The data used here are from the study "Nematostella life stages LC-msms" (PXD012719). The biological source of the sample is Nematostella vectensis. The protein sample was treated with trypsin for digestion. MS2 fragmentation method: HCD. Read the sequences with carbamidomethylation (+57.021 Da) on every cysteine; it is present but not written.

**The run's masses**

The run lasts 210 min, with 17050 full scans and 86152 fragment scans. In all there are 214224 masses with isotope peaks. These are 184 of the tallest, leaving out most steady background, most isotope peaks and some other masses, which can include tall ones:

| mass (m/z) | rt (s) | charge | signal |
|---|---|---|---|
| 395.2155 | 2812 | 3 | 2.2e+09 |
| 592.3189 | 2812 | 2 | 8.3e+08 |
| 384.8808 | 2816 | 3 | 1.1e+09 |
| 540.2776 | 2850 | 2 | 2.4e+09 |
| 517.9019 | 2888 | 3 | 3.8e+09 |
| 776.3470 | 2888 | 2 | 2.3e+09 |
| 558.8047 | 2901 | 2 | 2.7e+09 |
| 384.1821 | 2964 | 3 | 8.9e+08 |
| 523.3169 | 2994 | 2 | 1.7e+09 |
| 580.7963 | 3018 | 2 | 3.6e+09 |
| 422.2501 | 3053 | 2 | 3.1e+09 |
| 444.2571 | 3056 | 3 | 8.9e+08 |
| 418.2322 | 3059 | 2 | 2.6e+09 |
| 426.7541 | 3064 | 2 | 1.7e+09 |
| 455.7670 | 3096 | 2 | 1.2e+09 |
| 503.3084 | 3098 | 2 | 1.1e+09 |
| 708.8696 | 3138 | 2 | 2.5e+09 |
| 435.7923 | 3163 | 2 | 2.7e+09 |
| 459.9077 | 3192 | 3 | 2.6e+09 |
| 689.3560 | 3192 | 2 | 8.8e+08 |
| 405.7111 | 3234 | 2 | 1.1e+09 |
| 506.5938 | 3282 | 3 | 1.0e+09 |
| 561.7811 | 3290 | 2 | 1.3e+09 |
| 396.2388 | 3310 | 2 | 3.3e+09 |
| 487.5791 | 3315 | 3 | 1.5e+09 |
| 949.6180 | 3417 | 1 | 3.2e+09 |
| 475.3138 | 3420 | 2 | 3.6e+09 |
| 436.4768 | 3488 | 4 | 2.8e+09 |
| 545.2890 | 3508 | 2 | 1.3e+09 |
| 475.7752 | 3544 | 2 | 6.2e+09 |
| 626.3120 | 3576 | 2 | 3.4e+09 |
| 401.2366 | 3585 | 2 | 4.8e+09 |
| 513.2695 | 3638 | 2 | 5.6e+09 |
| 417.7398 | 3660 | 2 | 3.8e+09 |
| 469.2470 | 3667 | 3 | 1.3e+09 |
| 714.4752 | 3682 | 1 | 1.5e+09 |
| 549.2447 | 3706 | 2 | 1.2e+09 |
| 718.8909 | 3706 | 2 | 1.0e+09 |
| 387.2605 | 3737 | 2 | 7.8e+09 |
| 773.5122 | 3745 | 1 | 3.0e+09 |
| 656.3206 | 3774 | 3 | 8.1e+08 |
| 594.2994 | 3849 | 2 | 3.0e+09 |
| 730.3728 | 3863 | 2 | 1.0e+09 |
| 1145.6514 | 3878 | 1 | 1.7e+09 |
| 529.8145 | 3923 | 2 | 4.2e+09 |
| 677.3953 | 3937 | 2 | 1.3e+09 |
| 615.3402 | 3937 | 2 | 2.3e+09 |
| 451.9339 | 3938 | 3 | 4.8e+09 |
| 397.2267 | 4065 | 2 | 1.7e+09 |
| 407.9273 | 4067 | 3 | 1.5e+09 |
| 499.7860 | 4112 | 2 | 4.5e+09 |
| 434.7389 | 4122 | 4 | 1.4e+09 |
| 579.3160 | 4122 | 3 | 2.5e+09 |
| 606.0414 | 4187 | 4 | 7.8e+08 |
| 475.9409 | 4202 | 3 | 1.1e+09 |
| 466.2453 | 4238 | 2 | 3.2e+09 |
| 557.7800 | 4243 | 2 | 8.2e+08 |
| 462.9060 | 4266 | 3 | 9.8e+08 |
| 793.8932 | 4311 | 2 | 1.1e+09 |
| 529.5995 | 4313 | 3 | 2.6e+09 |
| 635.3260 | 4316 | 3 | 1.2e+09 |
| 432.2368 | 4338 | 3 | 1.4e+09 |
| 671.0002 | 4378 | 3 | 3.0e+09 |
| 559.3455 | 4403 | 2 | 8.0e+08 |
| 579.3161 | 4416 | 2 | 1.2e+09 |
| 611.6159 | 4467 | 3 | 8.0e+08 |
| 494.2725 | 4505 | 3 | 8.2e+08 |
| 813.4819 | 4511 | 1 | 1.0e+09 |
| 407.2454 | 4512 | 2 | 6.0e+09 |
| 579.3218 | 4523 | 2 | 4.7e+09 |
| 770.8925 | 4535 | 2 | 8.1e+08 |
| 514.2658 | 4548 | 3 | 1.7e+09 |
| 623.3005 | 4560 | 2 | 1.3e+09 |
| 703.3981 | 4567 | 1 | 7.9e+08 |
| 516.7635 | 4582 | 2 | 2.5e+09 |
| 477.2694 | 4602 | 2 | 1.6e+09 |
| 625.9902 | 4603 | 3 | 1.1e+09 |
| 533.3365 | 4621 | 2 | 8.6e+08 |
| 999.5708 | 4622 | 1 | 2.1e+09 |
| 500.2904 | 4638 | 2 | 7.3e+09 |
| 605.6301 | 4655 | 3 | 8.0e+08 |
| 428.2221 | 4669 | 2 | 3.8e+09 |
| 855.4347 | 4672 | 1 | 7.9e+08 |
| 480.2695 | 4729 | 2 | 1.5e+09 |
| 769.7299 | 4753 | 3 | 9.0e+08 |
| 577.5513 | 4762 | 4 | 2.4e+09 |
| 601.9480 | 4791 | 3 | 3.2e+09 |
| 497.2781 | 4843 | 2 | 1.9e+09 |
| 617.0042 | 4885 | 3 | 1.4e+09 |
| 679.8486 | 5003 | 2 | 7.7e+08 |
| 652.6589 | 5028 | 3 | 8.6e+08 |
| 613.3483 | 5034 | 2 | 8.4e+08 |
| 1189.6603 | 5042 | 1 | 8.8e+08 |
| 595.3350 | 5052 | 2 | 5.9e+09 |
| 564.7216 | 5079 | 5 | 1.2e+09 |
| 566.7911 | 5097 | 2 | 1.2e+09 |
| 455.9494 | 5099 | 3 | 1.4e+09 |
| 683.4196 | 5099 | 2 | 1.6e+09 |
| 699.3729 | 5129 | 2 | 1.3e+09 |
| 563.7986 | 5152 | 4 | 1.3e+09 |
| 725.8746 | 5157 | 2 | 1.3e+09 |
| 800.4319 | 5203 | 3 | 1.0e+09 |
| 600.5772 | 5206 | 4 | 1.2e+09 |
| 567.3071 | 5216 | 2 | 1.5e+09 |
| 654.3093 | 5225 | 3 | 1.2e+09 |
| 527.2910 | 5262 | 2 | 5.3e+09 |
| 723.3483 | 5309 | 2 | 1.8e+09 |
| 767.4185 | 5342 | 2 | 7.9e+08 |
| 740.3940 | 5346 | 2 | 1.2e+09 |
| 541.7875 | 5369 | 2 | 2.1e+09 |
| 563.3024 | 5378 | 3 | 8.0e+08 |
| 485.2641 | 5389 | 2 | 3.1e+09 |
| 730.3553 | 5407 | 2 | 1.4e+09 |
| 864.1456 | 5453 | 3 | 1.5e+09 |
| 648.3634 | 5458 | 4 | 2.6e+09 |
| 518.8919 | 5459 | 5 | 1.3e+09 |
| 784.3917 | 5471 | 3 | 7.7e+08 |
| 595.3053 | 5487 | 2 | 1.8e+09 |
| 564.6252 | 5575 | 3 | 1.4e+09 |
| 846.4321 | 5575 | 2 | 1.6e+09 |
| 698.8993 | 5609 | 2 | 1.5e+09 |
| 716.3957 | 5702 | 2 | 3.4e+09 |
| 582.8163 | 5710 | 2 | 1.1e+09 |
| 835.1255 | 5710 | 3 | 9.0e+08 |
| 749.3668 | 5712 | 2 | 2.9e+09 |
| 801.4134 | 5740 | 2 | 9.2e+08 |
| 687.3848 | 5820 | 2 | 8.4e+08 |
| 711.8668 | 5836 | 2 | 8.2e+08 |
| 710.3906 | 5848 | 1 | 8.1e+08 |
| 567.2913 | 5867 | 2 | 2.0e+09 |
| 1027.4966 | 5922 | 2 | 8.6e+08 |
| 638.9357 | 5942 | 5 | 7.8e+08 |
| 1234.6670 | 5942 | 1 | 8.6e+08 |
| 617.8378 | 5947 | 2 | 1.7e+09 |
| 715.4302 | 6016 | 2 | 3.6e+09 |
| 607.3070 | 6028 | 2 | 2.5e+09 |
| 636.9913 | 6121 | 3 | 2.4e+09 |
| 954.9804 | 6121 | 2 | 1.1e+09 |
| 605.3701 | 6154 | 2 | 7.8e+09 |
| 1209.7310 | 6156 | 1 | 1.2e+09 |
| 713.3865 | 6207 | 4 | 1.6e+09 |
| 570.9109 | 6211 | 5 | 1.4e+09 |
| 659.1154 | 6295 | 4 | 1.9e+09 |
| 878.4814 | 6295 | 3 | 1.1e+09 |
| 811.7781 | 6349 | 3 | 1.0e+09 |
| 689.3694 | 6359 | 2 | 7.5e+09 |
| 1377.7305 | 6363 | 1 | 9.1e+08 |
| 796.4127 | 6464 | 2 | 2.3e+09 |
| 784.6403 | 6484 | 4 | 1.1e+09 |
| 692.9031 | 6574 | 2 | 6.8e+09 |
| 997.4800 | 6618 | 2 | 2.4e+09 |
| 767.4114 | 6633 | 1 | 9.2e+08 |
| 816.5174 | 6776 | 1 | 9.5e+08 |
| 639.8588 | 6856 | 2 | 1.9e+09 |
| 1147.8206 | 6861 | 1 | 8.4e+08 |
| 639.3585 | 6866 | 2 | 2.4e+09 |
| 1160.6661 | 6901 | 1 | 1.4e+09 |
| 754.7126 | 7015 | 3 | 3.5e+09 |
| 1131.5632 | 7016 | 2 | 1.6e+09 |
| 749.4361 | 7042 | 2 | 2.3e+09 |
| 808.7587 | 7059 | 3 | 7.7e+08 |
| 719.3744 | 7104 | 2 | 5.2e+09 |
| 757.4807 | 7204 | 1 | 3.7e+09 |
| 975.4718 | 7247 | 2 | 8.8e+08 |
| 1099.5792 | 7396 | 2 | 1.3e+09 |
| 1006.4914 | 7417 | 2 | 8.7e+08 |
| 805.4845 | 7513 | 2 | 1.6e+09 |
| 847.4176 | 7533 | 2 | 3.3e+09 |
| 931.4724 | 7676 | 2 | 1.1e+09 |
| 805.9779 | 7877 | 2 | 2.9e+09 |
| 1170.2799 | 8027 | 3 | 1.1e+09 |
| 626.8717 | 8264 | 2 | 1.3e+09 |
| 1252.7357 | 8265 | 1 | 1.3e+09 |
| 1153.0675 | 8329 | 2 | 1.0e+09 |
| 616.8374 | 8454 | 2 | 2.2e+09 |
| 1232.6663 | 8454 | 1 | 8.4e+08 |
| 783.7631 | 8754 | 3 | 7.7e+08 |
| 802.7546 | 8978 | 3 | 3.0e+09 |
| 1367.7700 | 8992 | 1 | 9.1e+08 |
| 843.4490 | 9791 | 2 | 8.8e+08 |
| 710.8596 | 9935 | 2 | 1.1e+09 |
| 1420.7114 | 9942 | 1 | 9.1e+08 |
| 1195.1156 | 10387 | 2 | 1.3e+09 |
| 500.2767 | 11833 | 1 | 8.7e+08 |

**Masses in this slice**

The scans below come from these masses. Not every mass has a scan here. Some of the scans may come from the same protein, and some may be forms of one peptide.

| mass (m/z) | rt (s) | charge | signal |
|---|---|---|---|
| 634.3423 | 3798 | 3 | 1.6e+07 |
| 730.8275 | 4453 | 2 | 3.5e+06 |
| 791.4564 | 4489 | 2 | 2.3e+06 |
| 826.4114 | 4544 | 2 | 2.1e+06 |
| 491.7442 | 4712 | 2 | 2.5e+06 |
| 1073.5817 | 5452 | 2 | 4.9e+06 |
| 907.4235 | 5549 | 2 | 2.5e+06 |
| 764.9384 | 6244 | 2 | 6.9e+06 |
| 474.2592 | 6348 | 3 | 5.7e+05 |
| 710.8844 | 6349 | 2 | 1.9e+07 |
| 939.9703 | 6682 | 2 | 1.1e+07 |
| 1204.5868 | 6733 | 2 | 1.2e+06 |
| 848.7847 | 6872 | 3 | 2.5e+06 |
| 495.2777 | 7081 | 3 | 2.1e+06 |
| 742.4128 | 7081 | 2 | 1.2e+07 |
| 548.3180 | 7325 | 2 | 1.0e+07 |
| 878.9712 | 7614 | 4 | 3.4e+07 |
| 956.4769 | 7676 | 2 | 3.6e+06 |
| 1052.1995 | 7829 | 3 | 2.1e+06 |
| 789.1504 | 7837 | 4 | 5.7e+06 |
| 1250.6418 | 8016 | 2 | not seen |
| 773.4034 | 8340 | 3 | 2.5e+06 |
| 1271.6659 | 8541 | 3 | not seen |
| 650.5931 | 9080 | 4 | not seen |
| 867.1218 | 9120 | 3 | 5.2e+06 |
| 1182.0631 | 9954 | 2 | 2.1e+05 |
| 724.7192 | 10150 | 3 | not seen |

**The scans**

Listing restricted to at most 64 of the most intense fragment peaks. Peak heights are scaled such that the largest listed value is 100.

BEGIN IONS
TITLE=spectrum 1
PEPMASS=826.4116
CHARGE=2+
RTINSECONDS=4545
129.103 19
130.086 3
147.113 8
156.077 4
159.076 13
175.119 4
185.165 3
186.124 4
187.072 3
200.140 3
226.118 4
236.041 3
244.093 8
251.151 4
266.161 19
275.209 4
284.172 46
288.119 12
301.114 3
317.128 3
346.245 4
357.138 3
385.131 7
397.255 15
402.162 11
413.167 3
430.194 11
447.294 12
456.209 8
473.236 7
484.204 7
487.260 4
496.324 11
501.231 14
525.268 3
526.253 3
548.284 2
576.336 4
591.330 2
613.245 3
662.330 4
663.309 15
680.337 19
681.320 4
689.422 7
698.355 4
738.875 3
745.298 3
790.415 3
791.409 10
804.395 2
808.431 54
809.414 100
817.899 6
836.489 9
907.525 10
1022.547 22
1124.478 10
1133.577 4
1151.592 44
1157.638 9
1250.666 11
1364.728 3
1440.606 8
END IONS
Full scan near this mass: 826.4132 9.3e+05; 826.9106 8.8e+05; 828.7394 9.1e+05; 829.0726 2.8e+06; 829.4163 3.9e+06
Assigned peaks:
y1-H2O: 129.10
y1-NH3: 130.09
y1: 147.11
b2: 159.08
y2: 275.21
b3: 288.12
internal GEN: 301.11
y3: 346.25
b4-NH3: 385.13
b4: 402.16
y4: 447.29
a5: 473.24
b5-NH3: 484.20
b5: 501.23
y5: 576.34
b6-NH3: 613.25
y6: 689.42
b7: 745.30
p-NH3++: 817.90
y7: 836.49
y8: 907.53
y9: 1022.55
y10-H2O: 1133.58
y10: 1151.59
y11: 1250.67
Ranking:
- TGENVEDAFLETAKK (0.99)

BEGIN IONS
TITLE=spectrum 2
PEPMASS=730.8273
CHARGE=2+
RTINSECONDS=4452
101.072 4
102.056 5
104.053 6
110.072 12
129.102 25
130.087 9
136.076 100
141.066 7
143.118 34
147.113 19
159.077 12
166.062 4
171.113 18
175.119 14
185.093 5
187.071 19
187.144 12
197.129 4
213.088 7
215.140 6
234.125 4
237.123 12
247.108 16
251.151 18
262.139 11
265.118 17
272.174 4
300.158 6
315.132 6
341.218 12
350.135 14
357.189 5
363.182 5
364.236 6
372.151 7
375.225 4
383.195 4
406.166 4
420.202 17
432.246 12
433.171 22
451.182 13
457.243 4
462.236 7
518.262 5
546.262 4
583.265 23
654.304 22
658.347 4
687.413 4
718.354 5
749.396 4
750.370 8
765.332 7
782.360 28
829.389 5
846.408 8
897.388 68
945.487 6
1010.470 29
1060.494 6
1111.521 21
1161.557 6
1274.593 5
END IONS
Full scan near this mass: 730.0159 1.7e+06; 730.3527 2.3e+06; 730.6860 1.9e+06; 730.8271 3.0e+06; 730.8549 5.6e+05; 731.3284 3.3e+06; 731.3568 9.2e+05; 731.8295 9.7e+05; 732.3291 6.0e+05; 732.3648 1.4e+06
Assigned peaks:
immonium Q: 101.07
immonium E: 102.06
immonium M: 104.05
immonium Y: 136.08
a2: 159.08
y1: 175.12
b2: 187.07
internal TI-CO: 187.14
internal TI-H2O: 197.13
internal TI: 215.14
internal YT-CO: 237.12
internal YT-H2O: 247.11
internal YT: 265.12
internal DQA: 315.13
b3: 350.14
y3: 363.18
y4: 420.20
b4-H2O: 433.17
b4: 451.18
b5-H2O: 546.26
y5: 583.27
y6: 654.30
y7-NH3: 765.33
y7: 782.36
y8: 897.39
y9: 1010.47
y10: 1111.52
y11: 1274.59
Ranking:
- GEYTIDQAYGGMR (0.99)

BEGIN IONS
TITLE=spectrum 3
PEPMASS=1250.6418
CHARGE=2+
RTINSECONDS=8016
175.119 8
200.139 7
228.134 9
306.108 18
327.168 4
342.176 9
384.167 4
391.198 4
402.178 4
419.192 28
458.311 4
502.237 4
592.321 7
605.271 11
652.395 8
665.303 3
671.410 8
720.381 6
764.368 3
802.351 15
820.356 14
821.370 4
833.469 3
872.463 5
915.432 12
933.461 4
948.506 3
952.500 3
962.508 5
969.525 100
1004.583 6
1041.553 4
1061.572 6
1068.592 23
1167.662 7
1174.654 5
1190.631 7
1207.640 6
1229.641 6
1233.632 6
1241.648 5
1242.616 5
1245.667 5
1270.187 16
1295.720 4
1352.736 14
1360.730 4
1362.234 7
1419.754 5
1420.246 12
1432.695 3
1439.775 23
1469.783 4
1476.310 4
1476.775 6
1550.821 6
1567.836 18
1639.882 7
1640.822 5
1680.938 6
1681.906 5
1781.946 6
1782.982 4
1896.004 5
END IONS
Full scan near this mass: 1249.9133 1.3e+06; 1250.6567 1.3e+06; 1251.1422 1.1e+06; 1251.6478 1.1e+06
Assigned peaks:
y1: 175.12
internal QV-CO: 200.14
internal QV: 228.13
b2: 306.11
internal WNT-H2O: 384.17
a3: 391.20
internal WNT: 402.18
b3: 419.19
y4: 458.31
b4: 605.27
y6: 652.40
y14++: 720.38
b6-H2O: 802.35
b6: 820.36
y8: 872.46
b7-H2O: 915.43
b7: 933.46
y18++: 948.51
y9-NH3: 952.50
y9: 969.53
y19++: 1041.55
y10: 1068.59
y11: 1167.66
p-H2O++: 1241.65
y12: 1295.72
y13: 1352.74
b12: 1432.70
y14: 1439.78
y15-NH3: 1550.82
y15: 1567.84
y16: 1680.94
y17: 1781.95
y18: 1896.00
Ranking:
- (carb)-DFIWNTLQSGQVVPGYGHAVLR (0.85)

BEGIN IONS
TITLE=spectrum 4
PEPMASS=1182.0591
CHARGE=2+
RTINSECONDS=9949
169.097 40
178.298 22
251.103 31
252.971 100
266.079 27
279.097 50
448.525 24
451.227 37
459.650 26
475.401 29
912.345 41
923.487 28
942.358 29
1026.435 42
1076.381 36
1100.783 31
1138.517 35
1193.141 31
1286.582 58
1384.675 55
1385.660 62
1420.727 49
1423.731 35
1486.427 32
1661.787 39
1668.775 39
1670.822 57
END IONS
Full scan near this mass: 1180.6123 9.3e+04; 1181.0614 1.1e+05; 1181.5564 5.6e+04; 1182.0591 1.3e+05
Assigned peaks:
a2: 251.10
b2: 279.10
y3: 451.23
y7: 912.35
y9: 1138.52
y11: 1384.68
Ranking:
- DYFPAVN(deam)GIVFIIDCADFER isolated at M+1 (0.55)
- DYFPAVNGIVFIIDCADFER isolated at M+2 (0.25)

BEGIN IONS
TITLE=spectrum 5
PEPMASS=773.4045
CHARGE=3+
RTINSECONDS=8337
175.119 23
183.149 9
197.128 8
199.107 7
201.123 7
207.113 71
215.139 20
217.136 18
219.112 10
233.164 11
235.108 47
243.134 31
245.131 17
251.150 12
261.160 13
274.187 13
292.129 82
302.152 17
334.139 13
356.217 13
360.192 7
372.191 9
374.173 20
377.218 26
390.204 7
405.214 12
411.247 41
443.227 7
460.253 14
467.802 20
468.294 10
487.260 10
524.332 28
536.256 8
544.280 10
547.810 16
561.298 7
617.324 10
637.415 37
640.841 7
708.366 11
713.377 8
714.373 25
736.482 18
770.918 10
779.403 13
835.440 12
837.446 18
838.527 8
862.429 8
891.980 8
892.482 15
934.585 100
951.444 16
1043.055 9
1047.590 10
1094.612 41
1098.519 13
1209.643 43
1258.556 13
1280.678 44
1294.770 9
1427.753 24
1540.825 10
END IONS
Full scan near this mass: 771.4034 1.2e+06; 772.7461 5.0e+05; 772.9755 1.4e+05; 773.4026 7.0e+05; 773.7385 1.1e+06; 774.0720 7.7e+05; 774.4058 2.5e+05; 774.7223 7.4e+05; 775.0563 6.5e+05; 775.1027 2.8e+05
Assigned peaks:
y1: 175.12
internal PT: 199.11
internal TV: 201.12
a2: 207.11
internal LE-CO: 215.14
internal LM-CO: 217.14
internal FA: 219.11
internal LF-CO: 233.16
b2: 235.11
internal LE: 243.13
internal LM: 245.13
internal LH: 251.15
internal LF: 261.16
y2: 274.19
b3: 292.13
internal GLM: 302.15
internal FAD: 334.14
internal LEL: 356.22
internal ELF-H2O: 372.19
internal MLE: 374.17
a4: 377.22
internal ELF: 390.20
b4: 405.21
y3: 411.25
internal LMLE: 487.26
y4: 524.33
b5: 536.26
y9++: 547.81
y5: 637.42
y11++: 640.84
y12++: 714.37
y6: 736.48
y13++: 770.92
y14++: 835.44
y15++: 891.98
y15++ isotope: 892.48
y8: 934.59
y9: 1094.61
y10: 1209.64
y11: 1280.68
y12: 1427.75
y13: 1540.83
Ranking:
- AYGLMLELFADCPTVLLHVR (0.99)

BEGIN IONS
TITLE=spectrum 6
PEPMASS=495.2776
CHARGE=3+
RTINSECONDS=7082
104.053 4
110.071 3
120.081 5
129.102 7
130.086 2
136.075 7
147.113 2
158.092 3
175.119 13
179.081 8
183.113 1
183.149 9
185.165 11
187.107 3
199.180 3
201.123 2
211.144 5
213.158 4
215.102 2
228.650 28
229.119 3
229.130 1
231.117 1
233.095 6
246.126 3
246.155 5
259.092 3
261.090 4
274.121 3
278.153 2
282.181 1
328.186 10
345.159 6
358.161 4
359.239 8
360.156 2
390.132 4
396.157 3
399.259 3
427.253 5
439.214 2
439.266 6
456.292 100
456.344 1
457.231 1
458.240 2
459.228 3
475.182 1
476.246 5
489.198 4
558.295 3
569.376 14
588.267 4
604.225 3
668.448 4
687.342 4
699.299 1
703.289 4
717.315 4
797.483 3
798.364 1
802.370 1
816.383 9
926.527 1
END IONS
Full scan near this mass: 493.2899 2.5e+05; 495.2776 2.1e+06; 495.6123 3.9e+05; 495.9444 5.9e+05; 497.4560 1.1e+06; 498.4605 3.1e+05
Assigned peaks:
immonium M: 104.05
y1-NH3: 158.09
y1: 175.12
internal IP-CO: 183.15
a2: 185.17
internal DV-CO: 187.11
internal LD-CO: 201.12
internal IP: 211.14
b2: 213.16
internal DV: 215.10
y4++: 228.65
internal LD: 229.12
y2-NH3: 229.13
internal VM: 231.12
internal ME-CO: 233.10
y2: 246.16
internal EE: 259.09
internal ME: 261.09
internal PIA: 282.18
b3: 328.19
internal EEV: 358.16
y3: 359.24
internal VME: 360.16
internal MEE: 390.13
a4: 399.26
b4: 427.25
y4-NH3: 439.27
y4: 456.29
internal LDVM: 459.23
internal DVME: 475.18
internal VMEE: 489.20
b5: 558.30
y5: 569.38
y6: 668.45
b6: 687.34
y7: 797.48
b7-H2O: 798.36
b7: 816.38
y8: 926.53
Ranking:
- VLDVMEEVIPIAR (0.99)

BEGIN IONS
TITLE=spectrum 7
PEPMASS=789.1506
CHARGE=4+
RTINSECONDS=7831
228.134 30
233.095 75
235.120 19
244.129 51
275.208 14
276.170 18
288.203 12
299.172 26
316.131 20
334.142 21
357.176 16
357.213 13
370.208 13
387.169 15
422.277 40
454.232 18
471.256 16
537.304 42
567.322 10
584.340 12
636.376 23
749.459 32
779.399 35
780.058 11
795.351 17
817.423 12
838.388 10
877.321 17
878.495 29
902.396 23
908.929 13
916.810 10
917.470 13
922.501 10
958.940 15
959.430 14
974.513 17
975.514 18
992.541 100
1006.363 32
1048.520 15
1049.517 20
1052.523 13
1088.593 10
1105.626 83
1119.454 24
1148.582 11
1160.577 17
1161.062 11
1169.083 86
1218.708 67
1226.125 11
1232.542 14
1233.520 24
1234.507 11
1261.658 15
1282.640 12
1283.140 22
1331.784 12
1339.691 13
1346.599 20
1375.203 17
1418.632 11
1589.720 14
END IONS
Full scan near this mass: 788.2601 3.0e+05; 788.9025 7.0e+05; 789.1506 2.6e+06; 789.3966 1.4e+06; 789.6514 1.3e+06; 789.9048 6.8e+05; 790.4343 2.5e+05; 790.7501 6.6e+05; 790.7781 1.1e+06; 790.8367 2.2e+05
Assigned peaks:
internal LN: 228.13
b2: 233.10
internal PH: 235.12
internal TAA: 244.13
y2: 275.21
internal FK: 276.17
internal ALN: 299.17
b3-H2O: 316.13
b3: 334.14
internal LNE: 357.18
internal TAAL: 357.21
internal AALN: 370.21
b4-H2O: 387.17
y3: 422.28
y4: 537.30
y5: 636.38
y6: 749.46
y20+++: 817.42
y7: 878.50
b16-H2O++: 902.40
y23+++: 916.81
b17-H2O++: 958.94
b17-NH3++: 959.43
y8-NH3: 975.51
y8: 992.54
y9-NH3: 1088.59
y9: 1105.63
y19-NH3++: 1160.58
y19++: 1169.08
y10: 1218.71
y21++: 1282.64
y21++ isotope: 1283.14
y11: 1331.78
Ranking:
- TMTAALNIPHFGYCDEILLNELVDFKK isolated at M+1 (0.70)
- TMTAALN(deam)IPHFGYCDEILLNELVDFKK (0.30)

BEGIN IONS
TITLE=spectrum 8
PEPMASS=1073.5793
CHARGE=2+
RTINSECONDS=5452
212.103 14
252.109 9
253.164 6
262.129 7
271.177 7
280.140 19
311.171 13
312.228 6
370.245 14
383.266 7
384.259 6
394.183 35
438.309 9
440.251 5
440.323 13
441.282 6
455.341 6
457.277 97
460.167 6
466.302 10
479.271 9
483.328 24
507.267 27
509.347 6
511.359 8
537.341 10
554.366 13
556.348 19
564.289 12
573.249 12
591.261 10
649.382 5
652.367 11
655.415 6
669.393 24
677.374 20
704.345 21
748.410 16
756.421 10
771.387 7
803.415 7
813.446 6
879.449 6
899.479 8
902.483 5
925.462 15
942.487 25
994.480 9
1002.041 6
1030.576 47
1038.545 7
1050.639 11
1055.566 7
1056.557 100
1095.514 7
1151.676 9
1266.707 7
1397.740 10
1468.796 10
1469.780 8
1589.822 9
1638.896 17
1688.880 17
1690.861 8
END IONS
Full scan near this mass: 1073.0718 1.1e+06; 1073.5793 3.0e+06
Assigned peaks:
internal PN: 212.10
internal HN: 252.11
b3-H2O: 262.13
b3: 280.14
internal VPN: 311.17
internal LVV: 312.23
b4: 394.18
y4-NH3: 440.25
y4: 457.28
a5: 479.27
b5: 507.27
y5: 556.35
b6: 564.29
a7: 649.38
y6: 655.42
b7: 677.37
b8: 748.41
b9: 879.45
b10: 994.48
y19++: 1002.04
y10: 1050.64
b11: 1095.51
y11: 1151.68
y12: 1266.71
y13: 1397.74
y14: 1468.80
b16: 1589.82
y16: 1638.90
b17: 1688.88
Ranking:
- AAHNIGLAMDTPQGLVVPNVK isolated at M+1 (0.99)

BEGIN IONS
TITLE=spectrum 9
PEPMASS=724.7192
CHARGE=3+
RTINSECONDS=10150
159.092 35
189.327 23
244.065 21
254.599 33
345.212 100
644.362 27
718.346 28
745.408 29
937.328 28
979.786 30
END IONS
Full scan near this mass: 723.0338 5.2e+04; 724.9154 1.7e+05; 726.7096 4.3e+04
Assigned peaks:
immonium W: 159.09
y3: 345.21
y6: 644.36
y7: 745.41
Ranking:
- EPLPEGIFWLLMTGEIPTK isolated at M+1 (0.60)

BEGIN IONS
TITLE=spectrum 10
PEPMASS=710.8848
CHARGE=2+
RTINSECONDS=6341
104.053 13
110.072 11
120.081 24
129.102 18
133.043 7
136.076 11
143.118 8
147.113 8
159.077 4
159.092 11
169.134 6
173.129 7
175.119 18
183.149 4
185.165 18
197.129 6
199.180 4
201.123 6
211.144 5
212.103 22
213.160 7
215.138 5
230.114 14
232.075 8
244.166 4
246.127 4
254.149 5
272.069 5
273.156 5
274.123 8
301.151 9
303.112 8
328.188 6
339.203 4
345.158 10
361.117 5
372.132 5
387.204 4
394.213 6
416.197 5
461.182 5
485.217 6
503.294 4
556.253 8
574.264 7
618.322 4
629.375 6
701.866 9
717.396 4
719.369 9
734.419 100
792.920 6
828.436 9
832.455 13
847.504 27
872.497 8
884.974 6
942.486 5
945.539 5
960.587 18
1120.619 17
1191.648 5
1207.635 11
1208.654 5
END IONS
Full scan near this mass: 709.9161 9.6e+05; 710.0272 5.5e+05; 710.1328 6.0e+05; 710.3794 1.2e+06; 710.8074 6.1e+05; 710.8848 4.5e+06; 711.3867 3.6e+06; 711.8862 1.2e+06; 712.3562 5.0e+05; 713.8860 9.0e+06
Assigned peaks:
immonium F: 120.08
immonium C(cam): 133.04
b2: 159.08
y1: 175.12
internal IP-CO: 183.15
internal IP: 211.14
b3-H2O: 212.10
b3: 230.11
internal AC: 232.08
internal CL-CO: 246.13
a4: 273.16
internal CL: 274.12
b4: 301.15
internal AAC: 303.11
internal ACL: 345.16
internal CLI: 387.20
internal AACL: 416.20
b5: 461.18
b6-H2O: 556.25
b6: 574.26
y6-NH3: 717.40
y6: 734.42
y7: 847.50
y8: 960.59
y9: 1120.62
y10: 1191.65
Ranking:
- ASAACLIPTTFLR (0.99)

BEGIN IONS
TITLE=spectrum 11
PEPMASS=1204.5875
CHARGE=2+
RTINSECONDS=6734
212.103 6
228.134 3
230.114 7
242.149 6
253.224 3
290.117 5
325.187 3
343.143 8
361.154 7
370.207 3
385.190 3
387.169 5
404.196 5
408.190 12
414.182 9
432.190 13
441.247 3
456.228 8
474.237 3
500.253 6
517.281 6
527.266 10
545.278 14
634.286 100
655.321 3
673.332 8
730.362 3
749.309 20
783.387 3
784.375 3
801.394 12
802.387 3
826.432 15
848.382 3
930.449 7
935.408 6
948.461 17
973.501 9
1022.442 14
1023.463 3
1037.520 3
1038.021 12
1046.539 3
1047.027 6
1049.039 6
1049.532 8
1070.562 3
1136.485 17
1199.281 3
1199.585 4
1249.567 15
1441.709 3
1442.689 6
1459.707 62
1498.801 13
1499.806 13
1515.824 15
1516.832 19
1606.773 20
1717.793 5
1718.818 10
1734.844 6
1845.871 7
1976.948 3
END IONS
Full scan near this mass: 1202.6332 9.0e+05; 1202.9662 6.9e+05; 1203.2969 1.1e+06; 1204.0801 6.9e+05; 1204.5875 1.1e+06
Assigned peaks:
b3-H2O: 212.10
internal LN: 228.13
b3: 230.11
internal LQ: 242.15
internal ASM: 290.12
b4-H2O: 343.14
b4: 361.15
internal LQQ: 370.21
a5: 404.20
y3: 408.19
b5-H2O: 414.18
b5: 432.19
internal ALQQ: 441.25
a6: 517.28
b6-H2O: 527.27
b6: 545.28
y5: 634.29
b7-H2O: 655.32
b7: 673.33
y13++: 730.36
y6: 749.31
b8-H2O: 783.39
b8-NH3: 784.38
b8: 801.39
y7: 848.38
b9-H2O: 930.45
y8: 935.41
b9: 948.46
y9: 1022.44
y10: 1136.49
y11: 1249.57
y13-H2O: 1441.71
y13-NH3: 1442.69
y13: 1459.71
y14: 1606.77
y15-NH3: 1717.79
y15: 1734.84
y16-NH3: 1845.87
Ranking:
- AASMALQQFPILNSSVDPECTK isolated at M+1 (0.99)

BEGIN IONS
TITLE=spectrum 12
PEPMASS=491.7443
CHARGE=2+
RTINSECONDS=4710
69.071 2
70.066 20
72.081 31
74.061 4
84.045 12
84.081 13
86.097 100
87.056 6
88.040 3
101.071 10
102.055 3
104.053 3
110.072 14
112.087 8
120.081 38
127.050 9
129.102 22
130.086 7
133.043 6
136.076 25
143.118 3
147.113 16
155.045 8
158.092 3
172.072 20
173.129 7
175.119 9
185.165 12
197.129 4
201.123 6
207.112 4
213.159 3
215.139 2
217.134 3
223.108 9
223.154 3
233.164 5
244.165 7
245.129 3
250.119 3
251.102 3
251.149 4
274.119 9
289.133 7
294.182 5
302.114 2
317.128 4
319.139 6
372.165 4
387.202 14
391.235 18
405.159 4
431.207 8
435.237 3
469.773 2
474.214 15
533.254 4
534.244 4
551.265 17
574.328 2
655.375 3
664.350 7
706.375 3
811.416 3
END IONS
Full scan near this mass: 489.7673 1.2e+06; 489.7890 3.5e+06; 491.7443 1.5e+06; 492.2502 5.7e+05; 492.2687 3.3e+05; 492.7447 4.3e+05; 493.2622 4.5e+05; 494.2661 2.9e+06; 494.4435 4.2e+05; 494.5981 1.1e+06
Assigned peaks:
immonium P: 70.07
immonium K-NH3: 84.08
immonium L/I: 86.10
immonium N: 87.06
immonium F: 120.08
y1-H2O: 129.10
y1-NH3: 130.09
immonium C(cam): 133.04
y1: 147.11
b2-NH3: 155.05
b2: 172.07
internal PF-CO: 217.13
internal PF: 245.13
internal IC: 274.12
y2: 294.18
b3-NH3: 302.11
b3: 319.14
y3: 391.24
internal CPF: 405.16
y4-H2O: 533.25
y4: 551.27
y5: 664.35
y6: 811.42
Ranking:
- GNFICPFK (0.99)

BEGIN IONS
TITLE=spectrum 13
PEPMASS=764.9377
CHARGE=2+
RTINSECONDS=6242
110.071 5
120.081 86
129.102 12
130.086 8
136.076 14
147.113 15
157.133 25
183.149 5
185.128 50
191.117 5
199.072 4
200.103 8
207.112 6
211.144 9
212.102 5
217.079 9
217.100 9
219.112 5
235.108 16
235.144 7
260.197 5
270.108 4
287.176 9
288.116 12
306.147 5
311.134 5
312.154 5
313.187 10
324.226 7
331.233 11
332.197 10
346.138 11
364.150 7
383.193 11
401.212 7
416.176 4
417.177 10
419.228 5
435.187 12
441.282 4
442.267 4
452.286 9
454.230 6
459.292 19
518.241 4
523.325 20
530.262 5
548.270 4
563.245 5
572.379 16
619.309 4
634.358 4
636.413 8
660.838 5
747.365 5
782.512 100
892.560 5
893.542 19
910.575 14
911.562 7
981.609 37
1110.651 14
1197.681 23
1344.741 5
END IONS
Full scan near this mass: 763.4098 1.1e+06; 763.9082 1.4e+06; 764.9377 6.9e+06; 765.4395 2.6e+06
Assigned peaks:
immonium F: 120.08
y1-H2O: 129.10
y1-NH3: 130.09
y1: 147.11
a2: 157.13
internal PI-CO: 183.15
b2: 185.13
internal AF-CO: 191.12
internal AQ: 200.10
internal FS-CO: 207.11
internal PI: 211.14
internal AF: 219.11
internal FS: 235.11
y2: 260.20
internal SEA-H2O: 270.11
internal SEA: 288.12
internal AFS: 306.15
internal IQA: 313.19
internal PII: 324.23
y3: 331.23
b3: 332.20
internal FSE-H2O: 346.14
internal FSE: 364.15
internal SEAQ: 416.18
b4: 419.23
internal AFSE: 435.19
y4-H2O: 441.28
y4-NH3: 442.27
internal QPII: 452.29
y4: 459.29
internal PIIQA: 523.33
b5-H2O: 530.26
b5: 548.27
y5: 572.38
b6: 619.31
b7: 747.37
y7: 782.51
y8-NH3: 893.54
y8: 910.58
y9: 981.61
y10: 1110.65
y11: 1197.68
y12: 1344.74
Ranking:
- LAFSEAQPIIQAIK (0.99)

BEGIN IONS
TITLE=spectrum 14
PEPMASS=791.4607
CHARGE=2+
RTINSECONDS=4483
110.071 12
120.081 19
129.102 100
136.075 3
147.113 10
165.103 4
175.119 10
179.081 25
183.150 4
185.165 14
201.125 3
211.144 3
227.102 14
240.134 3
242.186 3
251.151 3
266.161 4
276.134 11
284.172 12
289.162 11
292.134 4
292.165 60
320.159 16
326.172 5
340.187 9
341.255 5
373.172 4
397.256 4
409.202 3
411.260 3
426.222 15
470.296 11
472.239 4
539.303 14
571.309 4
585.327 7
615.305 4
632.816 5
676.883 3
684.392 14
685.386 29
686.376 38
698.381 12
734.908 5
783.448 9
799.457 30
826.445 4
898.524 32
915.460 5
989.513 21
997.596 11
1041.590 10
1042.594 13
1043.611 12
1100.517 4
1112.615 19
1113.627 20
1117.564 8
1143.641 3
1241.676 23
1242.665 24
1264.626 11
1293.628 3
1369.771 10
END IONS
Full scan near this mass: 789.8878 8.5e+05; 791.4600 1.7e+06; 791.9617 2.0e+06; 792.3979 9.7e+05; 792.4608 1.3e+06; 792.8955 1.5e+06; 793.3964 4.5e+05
Assigned peaks:
immonium H: 110.07
immonium F: 120.08
y1: 175.12
a2: 185.17
internal LK: 242.19
internal IH: 251.15
y2: 289.16
b3: 341.26
internal KED: 373.17
y3-NH3: 409.20
y3: 426.22
b4: 470.30
internal KEDV: 472.24
y4: 539.30
b5: 585.33
y11-NH3++: 676.88
b6: 684.39
y11++: 685.39
y5: 686.38
b7: 783.45
y6: 799.46
y7: 898.52
y8: 997.60
b9: 1043.61
y9: 1112.62
y9 isotope: 1113.63
y10: 1241.68
y11: 1369.77
Ranking:
- VLKEDVVLFIHNR (0.99)

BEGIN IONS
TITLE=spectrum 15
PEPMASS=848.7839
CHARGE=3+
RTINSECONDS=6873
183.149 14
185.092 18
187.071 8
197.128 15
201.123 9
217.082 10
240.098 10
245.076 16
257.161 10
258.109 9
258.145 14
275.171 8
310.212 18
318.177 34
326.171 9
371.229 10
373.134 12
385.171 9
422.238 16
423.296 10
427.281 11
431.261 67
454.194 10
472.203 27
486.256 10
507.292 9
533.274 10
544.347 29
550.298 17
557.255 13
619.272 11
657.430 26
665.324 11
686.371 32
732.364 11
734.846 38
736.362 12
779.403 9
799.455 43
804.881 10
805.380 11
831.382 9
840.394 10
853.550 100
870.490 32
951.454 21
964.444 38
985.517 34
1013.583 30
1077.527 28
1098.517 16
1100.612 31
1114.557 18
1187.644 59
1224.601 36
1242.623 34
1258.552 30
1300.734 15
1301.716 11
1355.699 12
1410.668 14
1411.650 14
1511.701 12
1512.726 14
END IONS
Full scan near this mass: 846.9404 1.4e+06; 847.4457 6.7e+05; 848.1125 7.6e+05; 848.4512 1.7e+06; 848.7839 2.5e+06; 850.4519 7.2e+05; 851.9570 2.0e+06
Assigned peaks:
internal AD: 187.07
internal PV: 197.13
internal SL: 201.12
internal DE-CO: 217.08
internal EQ-H2O: 240.10
internal DE: 245.08
internal EQ: 258.11
b2: 258.15
internal PVL: 310.21
y3: 318.18
b3: 371.23
internal DEQ: 373.13
internal PVLI: 423.30
y8++: 427.28
y4: 431.26
b4: 486.26
y9++: 507.29
y5: 544.35
y6: 657.43
b6: 686.37
b7: 799.46
y8: 853.55
b8: 870.49
b9: 985.52
y9: 1013.58
y10: 1100.61
b10: 1114.56
y11: 1187.64
b11-H2O: 1224.60
b11: 1242.62
y12: 1300.73
b12: 1355.70
b14-NH3: 1512.73
Ranking:
- KELDSLLADEQLSSCPVLILGNK isolated at M+2 (0.99)

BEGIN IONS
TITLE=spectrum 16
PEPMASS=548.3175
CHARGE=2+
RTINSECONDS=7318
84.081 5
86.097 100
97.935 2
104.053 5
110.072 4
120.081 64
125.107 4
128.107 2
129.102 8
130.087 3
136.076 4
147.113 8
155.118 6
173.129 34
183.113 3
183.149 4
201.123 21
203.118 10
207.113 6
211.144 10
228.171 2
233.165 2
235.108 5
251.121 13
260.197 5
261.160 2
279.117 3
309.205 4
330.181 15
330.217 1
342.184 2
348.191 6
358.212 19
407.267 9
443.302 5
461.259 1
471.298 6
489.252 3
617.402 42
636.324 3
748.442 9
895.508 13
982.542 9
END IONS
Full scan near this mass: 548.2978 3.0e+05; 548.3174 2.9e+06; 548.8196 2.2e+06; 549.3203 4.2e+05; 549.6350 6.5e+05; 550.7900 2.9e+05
Assigned peaks:
immonium K-NH3: 84.08
immonium L/I: 86.10
immonium M: 104.05
immonium F: 120.08
y1-H2O: 129.10
y1-NH3: 130.09
y1: 147.11
a2: 173.13
b2-H2O: 183.11
internal PL-CO: 183.15
b2: 201.12
internal SF-CO: 207.11
internal PL: 211.14
internal LF-CO: 233.17
internal SF: 235.11
internal FM-CO: 251.12
y2: 260.20
internal LF: 261.16
internal FM: 279.12
y5++: 309.21
b3-H2O: 330.18
internal MPL: 342.18
b3: 348.19
internal PLF: 358.21
y3: 407.27
internal PLFI: 471.30
internal FMPL: 489.25
y5: 617.40
y6: 748.44
y7: 895.51
y8: 982.54
Ranking:
- LSFMPLFIK (0.99)

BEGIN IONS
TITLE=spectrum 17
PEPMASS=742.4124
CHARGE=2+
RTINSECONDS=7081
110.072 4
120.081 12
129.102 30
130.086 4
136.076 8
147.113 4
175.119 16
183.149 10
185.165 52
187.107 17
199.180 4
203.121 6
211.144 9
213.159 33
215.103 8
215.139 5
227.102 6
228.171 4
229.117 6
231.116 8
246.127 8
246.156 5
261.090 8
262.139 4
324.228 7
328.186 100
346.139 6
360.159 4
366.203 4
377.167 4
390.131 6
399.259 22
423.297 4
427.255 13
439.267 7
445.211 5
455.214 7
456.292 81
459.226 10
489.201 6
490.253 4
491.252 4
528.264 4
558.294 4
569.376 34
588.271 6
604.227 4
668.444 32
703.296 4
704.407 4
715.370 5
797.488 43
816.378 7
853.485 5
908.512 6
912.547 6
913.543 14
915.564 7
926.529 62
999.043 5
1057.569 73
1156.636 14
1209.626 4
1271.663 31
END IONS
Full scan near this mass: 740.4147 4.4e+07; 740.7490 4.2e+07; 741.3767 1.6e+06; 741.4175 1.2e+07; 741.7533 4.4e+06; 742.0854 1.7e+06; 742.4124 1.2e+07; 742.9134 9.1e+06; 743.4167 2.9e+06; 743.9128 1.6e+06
The same neutral mass as scan 6, in a different charge state and at about the same time. Shared peaks include scan 6's b7, y1, y2, y4, y5, y6, y7 and y8.
Assigned peaks:
y1: 175.12
internal IP-CO: 183.15
a2: 185.17
internal DV-CO: 187.11
internal VM-CO: 203.12
internal IP: 211.14
b2: 213.16
internal DV: 215.10
internal LD: 229.12
internal VM: 231.12
y2: 246.16
internal ME: 261.09
internal IPI: 324.23
b3: 328.19
internal VME: 360.16
internal MEE: 390.13
a4: 399.26
internal VIPI: 423.30
b4: 427.26
y4-NH3: 439.27
y4: 456.29
internal LDVM: 459.23
internal VMEE: 489.20
b5: 558.29
y5: 569.38
y6: 668.44
y7: 797.49
b7: 816.38
y8-H2O: 908.51
y8: 926.53
y9: 1057.57
y10: 1156.64
y11: 1271.66
Ranking:
- VLDVMEEVIPIAR (0.99)

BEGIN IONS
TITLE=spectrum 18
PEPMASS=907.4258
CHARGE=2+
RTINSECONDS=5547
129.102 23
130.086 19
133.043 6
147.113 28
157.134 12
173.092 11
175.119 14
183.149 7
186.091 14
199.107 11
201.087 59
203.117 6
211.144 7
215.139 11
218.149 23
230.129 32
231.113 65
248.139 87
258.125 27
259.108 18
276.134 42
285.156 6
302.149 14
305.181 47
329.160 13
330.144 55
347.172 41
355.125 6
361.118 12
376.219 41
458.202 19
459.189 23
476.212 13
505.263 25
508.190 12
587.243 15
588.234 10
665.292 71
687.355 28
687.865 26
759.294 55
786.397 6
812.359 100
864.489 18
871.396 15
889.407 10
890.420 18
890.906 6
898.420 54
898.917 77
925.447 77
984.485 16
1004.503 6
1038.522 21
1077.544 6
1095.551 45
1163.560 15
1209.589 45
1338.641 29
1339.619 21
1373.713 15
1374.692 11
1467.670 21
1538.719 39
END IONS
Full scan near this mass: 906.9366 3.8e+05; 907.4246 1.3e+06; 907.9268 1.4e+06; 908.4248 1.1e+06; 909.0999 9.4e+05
Assigned peaks:
y1-H2O: 129.10
y1-NH3: 130.09
immonium C(cam): 133.04
y1: 147.11
internal AE-CO: 173.09
internal AE: 201.09
y2: 218.15
a2: 248.14
b2-H2O: 258.13
b2-NH3: 259.11
b2: 276.13
internal NGL: 285.16
y3: 305.18
b3-H2O: 329.16
b3-NH3: 330.14
b3: 347.17
internal CEA: 361.12
y4: 376.22
b4-H2O: 458.20
b4-NH3: 459.19
b4: 476.21
y5: 505.26
b5-H2O: 587.24
b5-NH3: 588.23
y6: 665.29
b7-NH3: 759.29
y7: 812.36
b8-H2O: 871.40
b8: 889.41
p-H2O++: 898.42
p-NH3++: 898.92
y8: 925.45
b9-H2O: 984.49
y9: 1038.52
y10-H2O: 1077.54
y10: 1095.55
y11: 1209.59
y12: 1338.64
y13: 1467.67
y14: 1538.72
Ranking:
- QFAEENGLLFCEASAK (0.99)

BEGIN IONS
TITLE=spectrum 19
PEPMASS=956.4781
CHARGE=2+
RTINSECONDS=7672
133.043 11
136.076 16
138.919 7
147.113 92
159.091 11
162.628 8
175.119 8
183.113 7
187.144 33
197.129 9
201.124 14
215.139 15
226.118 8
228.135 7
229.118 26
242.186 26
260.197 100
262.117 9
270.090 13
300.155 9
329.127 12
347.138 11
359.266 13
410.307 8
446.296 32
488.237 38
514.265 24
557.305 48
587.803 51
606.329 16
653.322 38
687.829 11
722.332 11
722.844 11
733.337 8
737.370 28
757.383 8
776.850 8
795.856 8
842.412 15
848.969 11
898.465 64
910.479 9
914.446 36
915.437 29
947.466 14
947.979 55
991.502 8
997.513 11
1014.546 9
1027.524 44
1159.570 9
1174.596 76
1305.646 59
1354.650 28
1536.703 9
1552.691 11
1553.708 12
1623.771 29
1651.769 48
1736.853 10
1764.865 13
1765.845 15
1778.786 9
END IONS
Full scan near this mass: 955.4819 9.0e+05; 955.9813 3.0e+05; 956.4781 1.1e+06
Assigned peaks:
immonium C(cam): 133.04
y1: 147.11
a2: 201.12
b2: 229.12
y2-H2O: 242.19
y2: 260.20
b3: 300.16
internal CSV-H2O: 329.13
internal CSV: 347.14
y3: 359.27
y4: 446.30
b9++: 514.27
b5: 557.31
b10++: 587.80
y5: 606.33
b11++: 653.32
b12++: 733.34
y6: 737.37
b13++: 776.85
y15++: 898.47
b8: 914.45
p-NH3++: 947.47
y8: 997.51
b9: 1027.52
b10: 1174.60
b11: 1305.65
y11: 1354.65
b13: 1552.69
a14: 1623.77
b14: 1651.77
a15: 1736.85
b15: 1764.87
Ranking:
- DLATRPMELFMCSVLK isolated at M+1 (0.99)

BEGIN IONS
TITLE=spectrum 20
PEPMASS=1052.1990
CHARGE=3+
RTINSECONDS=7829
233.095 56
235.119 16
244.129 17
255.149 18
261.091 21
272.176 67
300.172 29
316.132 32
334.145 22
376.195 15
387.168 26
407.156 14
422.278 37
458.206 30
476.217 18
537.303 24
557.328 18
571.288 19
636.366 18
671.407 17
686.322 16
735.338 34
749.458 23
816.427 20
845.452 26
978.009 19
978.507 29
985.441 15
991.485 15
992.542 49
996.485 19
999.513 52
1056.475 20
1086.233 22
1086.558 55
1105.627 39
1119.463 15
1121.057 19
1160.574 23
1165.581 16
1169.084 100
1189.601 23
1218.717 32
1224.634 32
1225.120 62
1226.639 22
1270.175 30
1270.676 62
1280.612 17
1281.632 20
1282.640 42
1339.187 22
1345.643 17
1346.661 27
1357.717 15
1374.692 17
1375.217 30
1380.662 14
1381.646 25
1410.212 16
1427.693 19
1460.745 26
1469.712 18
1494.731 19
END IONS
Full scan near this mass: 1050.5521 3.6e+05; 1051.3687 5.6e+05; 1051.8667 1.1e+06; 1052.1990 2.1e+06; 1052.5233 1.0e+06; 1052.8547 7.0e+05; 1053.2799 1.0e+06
Assigned peaks:
b2: 233.10
internal PH: 235.12
internal TAA: 244.13
b3-H2O: 316.13
b3: 334.15
b4-H2O: 387.17
y3: 422.28
b5-H2O: 458.21
b5: 476.22
y4: 537.30
b6-H2O: 571.29
y5: 636.37
b7-NH3: 686.32
y6: 749.46
b8: 816.43
y16++: 978.51
y8: 992.54
y9: 1105.63
y19-NH3++: 1160.57
y19++: 1169.08
y10: 1218.72
y21++: 1282.64
y22++: 1339.19
y23++: 1374.69
y24++: 1410.21
y25++: 1460.75
b26-H2O++: 1494.73
Ranking:
- TMTAALNIPHFGYCDEILLNELVDFKK isolated at M+2 (0.99)

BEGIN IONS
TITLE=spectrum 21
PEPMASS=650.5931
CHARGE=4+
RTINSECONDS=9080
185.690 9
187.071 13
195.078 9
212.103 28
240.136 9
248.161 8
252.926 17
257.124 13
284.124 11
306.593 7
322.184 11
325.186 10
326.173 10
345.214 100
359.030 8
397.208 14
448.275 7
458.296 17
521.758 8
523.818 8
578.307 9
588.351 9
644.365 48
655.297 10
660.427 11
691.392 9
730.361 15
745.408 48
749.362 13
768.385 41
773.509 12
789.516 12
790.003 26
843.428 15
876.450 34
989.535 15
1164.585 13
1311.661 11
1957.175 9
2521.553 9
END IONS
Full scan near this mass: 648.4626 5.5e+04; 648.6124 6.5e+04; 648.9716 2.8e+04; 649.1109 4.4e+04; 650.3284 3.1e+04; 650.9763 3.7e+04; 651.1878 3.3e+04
Assigned peaks:
b2: 187.07
y2: 248.16
internal PEG: 284.12
y3: 345.21
internal LPEG: 397.21
y4: 458.30
y6: 644.37
b7: 655.30
internal PEGIFW: 730.36
y7: 745.41
b14++: 749.36
b8: 768.39
y23+++: 843.43
y8: 876.45
y9: 989.54
b12: 1164.59
b13: 1311.66
Ranking:
- ADGGKEPLPEGIFWLLMTGEIPTK (0.99)

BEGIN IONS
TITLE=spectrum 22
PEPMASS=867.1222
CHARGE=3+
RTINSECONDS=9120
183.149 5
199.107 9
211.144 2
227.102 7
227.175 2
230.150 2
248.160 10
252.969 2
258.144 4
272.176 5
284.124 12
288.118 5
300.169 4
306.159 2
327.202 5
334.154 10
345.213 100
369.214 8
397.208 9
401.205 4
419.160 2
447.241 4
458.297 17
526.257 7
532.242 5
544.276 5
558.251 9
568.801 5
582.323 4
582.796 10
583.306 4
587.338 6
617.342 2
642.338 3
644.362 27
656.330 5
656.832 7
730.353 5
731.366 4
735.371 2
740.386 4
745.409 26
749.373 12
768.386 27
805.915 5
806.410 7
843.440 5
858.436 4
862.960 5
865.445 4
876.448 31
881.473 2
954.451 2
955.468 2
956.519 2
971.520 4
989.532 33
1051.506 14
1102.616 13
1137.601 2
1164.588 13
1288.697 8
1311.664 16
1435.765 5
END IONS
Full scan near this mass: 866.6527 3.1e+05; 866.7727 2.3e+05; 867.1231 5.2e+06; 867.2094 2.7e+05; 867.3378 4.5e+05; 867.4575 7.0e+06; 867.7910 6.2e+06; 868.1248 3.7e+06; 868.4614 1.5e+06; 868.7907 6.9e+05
Same neutral mass as scan 21, at another charge. Shared peaks include that scan's y2, y3, y4, y6, y7, y8, y9 and y23+++.
Assigned peaks:
internal PL-CO: 183.15
internal PT: 199.11
internal PL: 211.14
internal EP: 227.10
internal LL: 227.18
y2-H2O: 230.15
y2: 248.16
internal KE: 258.14
internal WL-CO: 272.18
internal PEG: 284.12
internal TGE: 288.12
internal WL: 300.17
internal FW-CO: 306.16
y3-H2O: 327.20
internal FW: 334.15
y3: 345.21
internal LPEG: 397.21
internal TGEI: 401.21
internal MTGE: 419.16
internal IFW: 447.24
y4: 458.30
b11++: 526.26
internal PEGIF: 544.28
b6: 558.25
b12++: 582.80
y5: 587.34
y6: 644.36
b13++: 656.33
b13++ isotope: 656.83
internal PEGIFW: 730.35
y7: 745.41
b14++: 749.37
b8: 768.39
b15++: 805.92
b15++ isotope: 806.41
y23+++: 843.44
y8-H2O: 858.44
b9: 865.45
y8: 876.45
y9-H2O: 971.52
y9: 989.53
b11: 1051.51
y10: 1102.62
b12: 1164.59
y11: 1288.70
b13: 1311.66
y12: 1435.77
Ranking:
- ADGGKEPLPEGIFWLLMTGEIPTK (0.99)

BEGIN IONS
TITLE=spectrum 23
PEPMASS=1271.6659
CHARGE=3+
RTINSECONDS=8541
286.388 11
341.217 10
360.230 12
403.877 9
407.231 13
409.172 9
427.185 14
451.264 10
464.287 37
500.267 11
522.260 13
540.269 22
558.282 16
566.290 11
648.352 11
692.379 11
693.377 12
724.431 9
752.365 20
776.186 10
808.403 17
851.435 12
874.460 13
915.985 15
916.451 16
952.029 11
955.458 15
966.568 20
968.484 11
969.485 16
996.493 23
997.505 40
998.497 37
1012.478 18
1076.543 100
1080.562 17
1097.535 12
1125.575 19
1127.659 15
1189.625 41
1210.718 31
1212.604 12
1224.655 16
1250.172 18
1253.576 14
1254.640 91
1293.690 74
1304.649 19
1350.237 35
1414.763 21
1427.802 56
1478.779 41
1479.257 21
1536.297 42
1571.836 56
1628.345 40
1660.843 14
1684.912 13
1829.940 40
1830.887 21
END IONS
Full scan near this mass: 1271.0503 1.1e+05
Assigned peaks:
b4-H2O: 427.19
y3: 451.26
b5-H2O: 540.27
b5: 558.28
y4: 566.29
y6: 752.37
y7: 851.44
y10: 1076.54
y11: 1189.63
y23++: 1250.17
y24++: 1293.69
y12: 1304.65
y25++: 1350.24
y27++: 1478.78
y28++: 1536.30
y29++: 1571.84
y30++: 1628.35
y31++: 1684.91
y17: 1829.94
Ranking:
- ELDSLLADEQLSSCPVLILGNKIDIPGAVGEDYIR (0.90)

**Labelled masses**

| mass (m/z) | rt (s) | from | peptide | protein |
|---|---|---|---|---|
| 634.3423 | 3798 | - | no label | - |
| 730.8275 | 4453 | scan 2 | GEYTIDQAYGGMR | Citrate synthase (A7RI62) |
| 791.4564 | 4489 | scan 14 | VLKEDVVLFIHNR | Dihydrolipoamide acetyltransferase component of pyruvate dehydrogenase complex (A7RQN7) |
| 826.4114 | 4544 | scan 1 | TGENVEDAFLETAKK | Ras-related protein Rab-14 (A7RZ04) |
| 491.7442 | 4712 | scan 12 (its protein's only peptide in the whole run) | GNFICPFK | Uncharacterized protein (A7RQ40) (rests on one peptide) |
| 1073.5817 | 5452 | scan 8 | AAHNIGLAMDTPQGLVVPNVK isolated at M+1 | Dihydrolipoamide acetyltransferase component of pyruvate dehydrogenase complex (A7RQN7) |
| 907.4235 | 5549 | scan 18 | QFAEENGLLFCEASAK | Ras-related protein Rab-14 (A7RZ04) |
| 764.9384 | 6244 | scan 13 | LAFSEAQPIIQAIK | polyribonucleotide nucleotidyltransferase (A7RP27) |
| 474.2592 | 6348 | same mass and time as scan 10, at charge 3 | ASAACLIPTTFLR | polyribonucleotide nucleotidyltransferase (A7RP27) |
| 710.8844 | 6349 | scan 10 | ASAACLIPTTFLR | polyribonucleotide nucleotidyltransferase (A7RP27) |
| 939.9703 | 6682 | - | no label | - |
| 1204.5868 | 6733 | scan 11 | AASMALQQFPILNSSVDPECTK isolated at M+1 | Dihydrolipoamide acetyltransferase component of pyruvate dehydrogenase complex (A7RQN7) |
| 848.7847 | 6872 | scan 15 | KELDSLLADEQLSSCPVLILGNK isolated at M+2 | small monomeric GTPase (A7RS05) |
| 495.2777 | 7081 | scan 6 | VLDVMEEVIPIAR | polyribonucleotide nucleotidyltransferase (A7RP27) |
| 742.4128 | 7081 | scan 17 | VLDVMEEVIPIAR | polyribonucleotide nucleotidyltransferase (A7RP27) |
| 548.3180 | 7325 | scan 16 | LSFMPLFIK | Dihydrolipoamide acetyltransferase component of pyruvate dehydrogenase complex (A7RQN7) |
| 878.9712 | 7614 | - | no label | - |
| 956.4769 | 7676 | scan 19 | DLATRPMELFMCSVLK isolated at M+1 | small monomeric GTPase (A7RS05) |
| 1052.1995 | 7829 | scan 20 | TMTAALNIPHFGYCDEILLNELVDFKK isolated at M+2 | Dihydrolipoamide acetyltransferase component of pyruvate dehydrogenase complex (A7RQN7) |
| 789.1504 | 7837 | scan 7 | TMTAALNIPHFGYCDEILLNELVDFKK isolated at M+1 (uncertain) | Dihydrolipoamide acetyltransferase component of pyruvate dehydrogenase complex (A7RQN7) |
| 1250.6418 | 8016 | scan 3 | (carb)-DFIWNTLQSGQVVPGYGHAVLR | Citrate synthase (A7RI62) |
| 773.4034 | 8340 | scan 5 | AYGLMLELFADCPTVLLHVR | polyribonucleotide nucleotidyltransferase (A7RP27) |
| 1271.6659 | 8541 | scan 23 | ELDSLLADEQLSSCPVLILGNKIDIPGAVGEDYIR | small monomeric GTPase (A7RS05) |
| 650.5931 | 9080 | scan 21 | ADGGKEPLPEGIFWLLMTGEIPTK | Citrate synthase (A7RI62) |
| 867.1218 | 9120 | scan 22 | ADGGKEPLPEGIFWLLMTGEIPTK | Citrate synthase (A7RI62) |
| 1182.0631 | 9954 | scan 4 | DYFPAVN(deam)GIVFIIDCADFER isolated at M+1 (uncertain) | small monomeric GTPase (A7RS05), if the peptide is right |
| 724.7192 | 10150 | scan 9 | EPLPEGIFWLLMTGEIPTK isolated at M+1 (uncertain) | Citrate synthase (A7RI62), if the peptide is right |

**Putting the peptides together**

- Scans 1 and 18: 2 peptides of Ras-related protein Rab-14 (NEMVEDRAFT_v1g164354, A7RZ04). These scans cover residues 142-172 of its 217 residues.
- Scans 2, 3, 21 and 22: 3 peptides of Citrate synthase (NEMVEDRAFT_v1g82156, A7RI62). These scans cover residues 30-42, 77-100 and 298-319 of its 431 residues. Scan 9 may belong here too.
- Scans 5, 6, 10, 13 and 17: 4 peptides of polyribonucleotide nucleotidyltransferase (NEMVEDRAFT_v1g30443, A7RP27). These scans cover residues 54-66, 194-207, 536-548 and 647-666 of its 710 residues.
- Scans 7, 8, 11, 14, 16 and 20: 5 peptides of Dihydrolipoamide acetyltransferase component of pyruvate dehydrogenase complex (NEMVEDRAFT_v1g90374, A7RQN7). These scans cover residues 133-145, 197-223, 236-266 and 271-291 of its 413 residues.
- Scans 15, 19 and 23: 3 peptides of small monomeric GTPase (NEMVEDRAFT_v1g234402, A7RS05). These scans cover residues 108-143 and 162-177 of its 192 residues. Scan 4 may belong here too.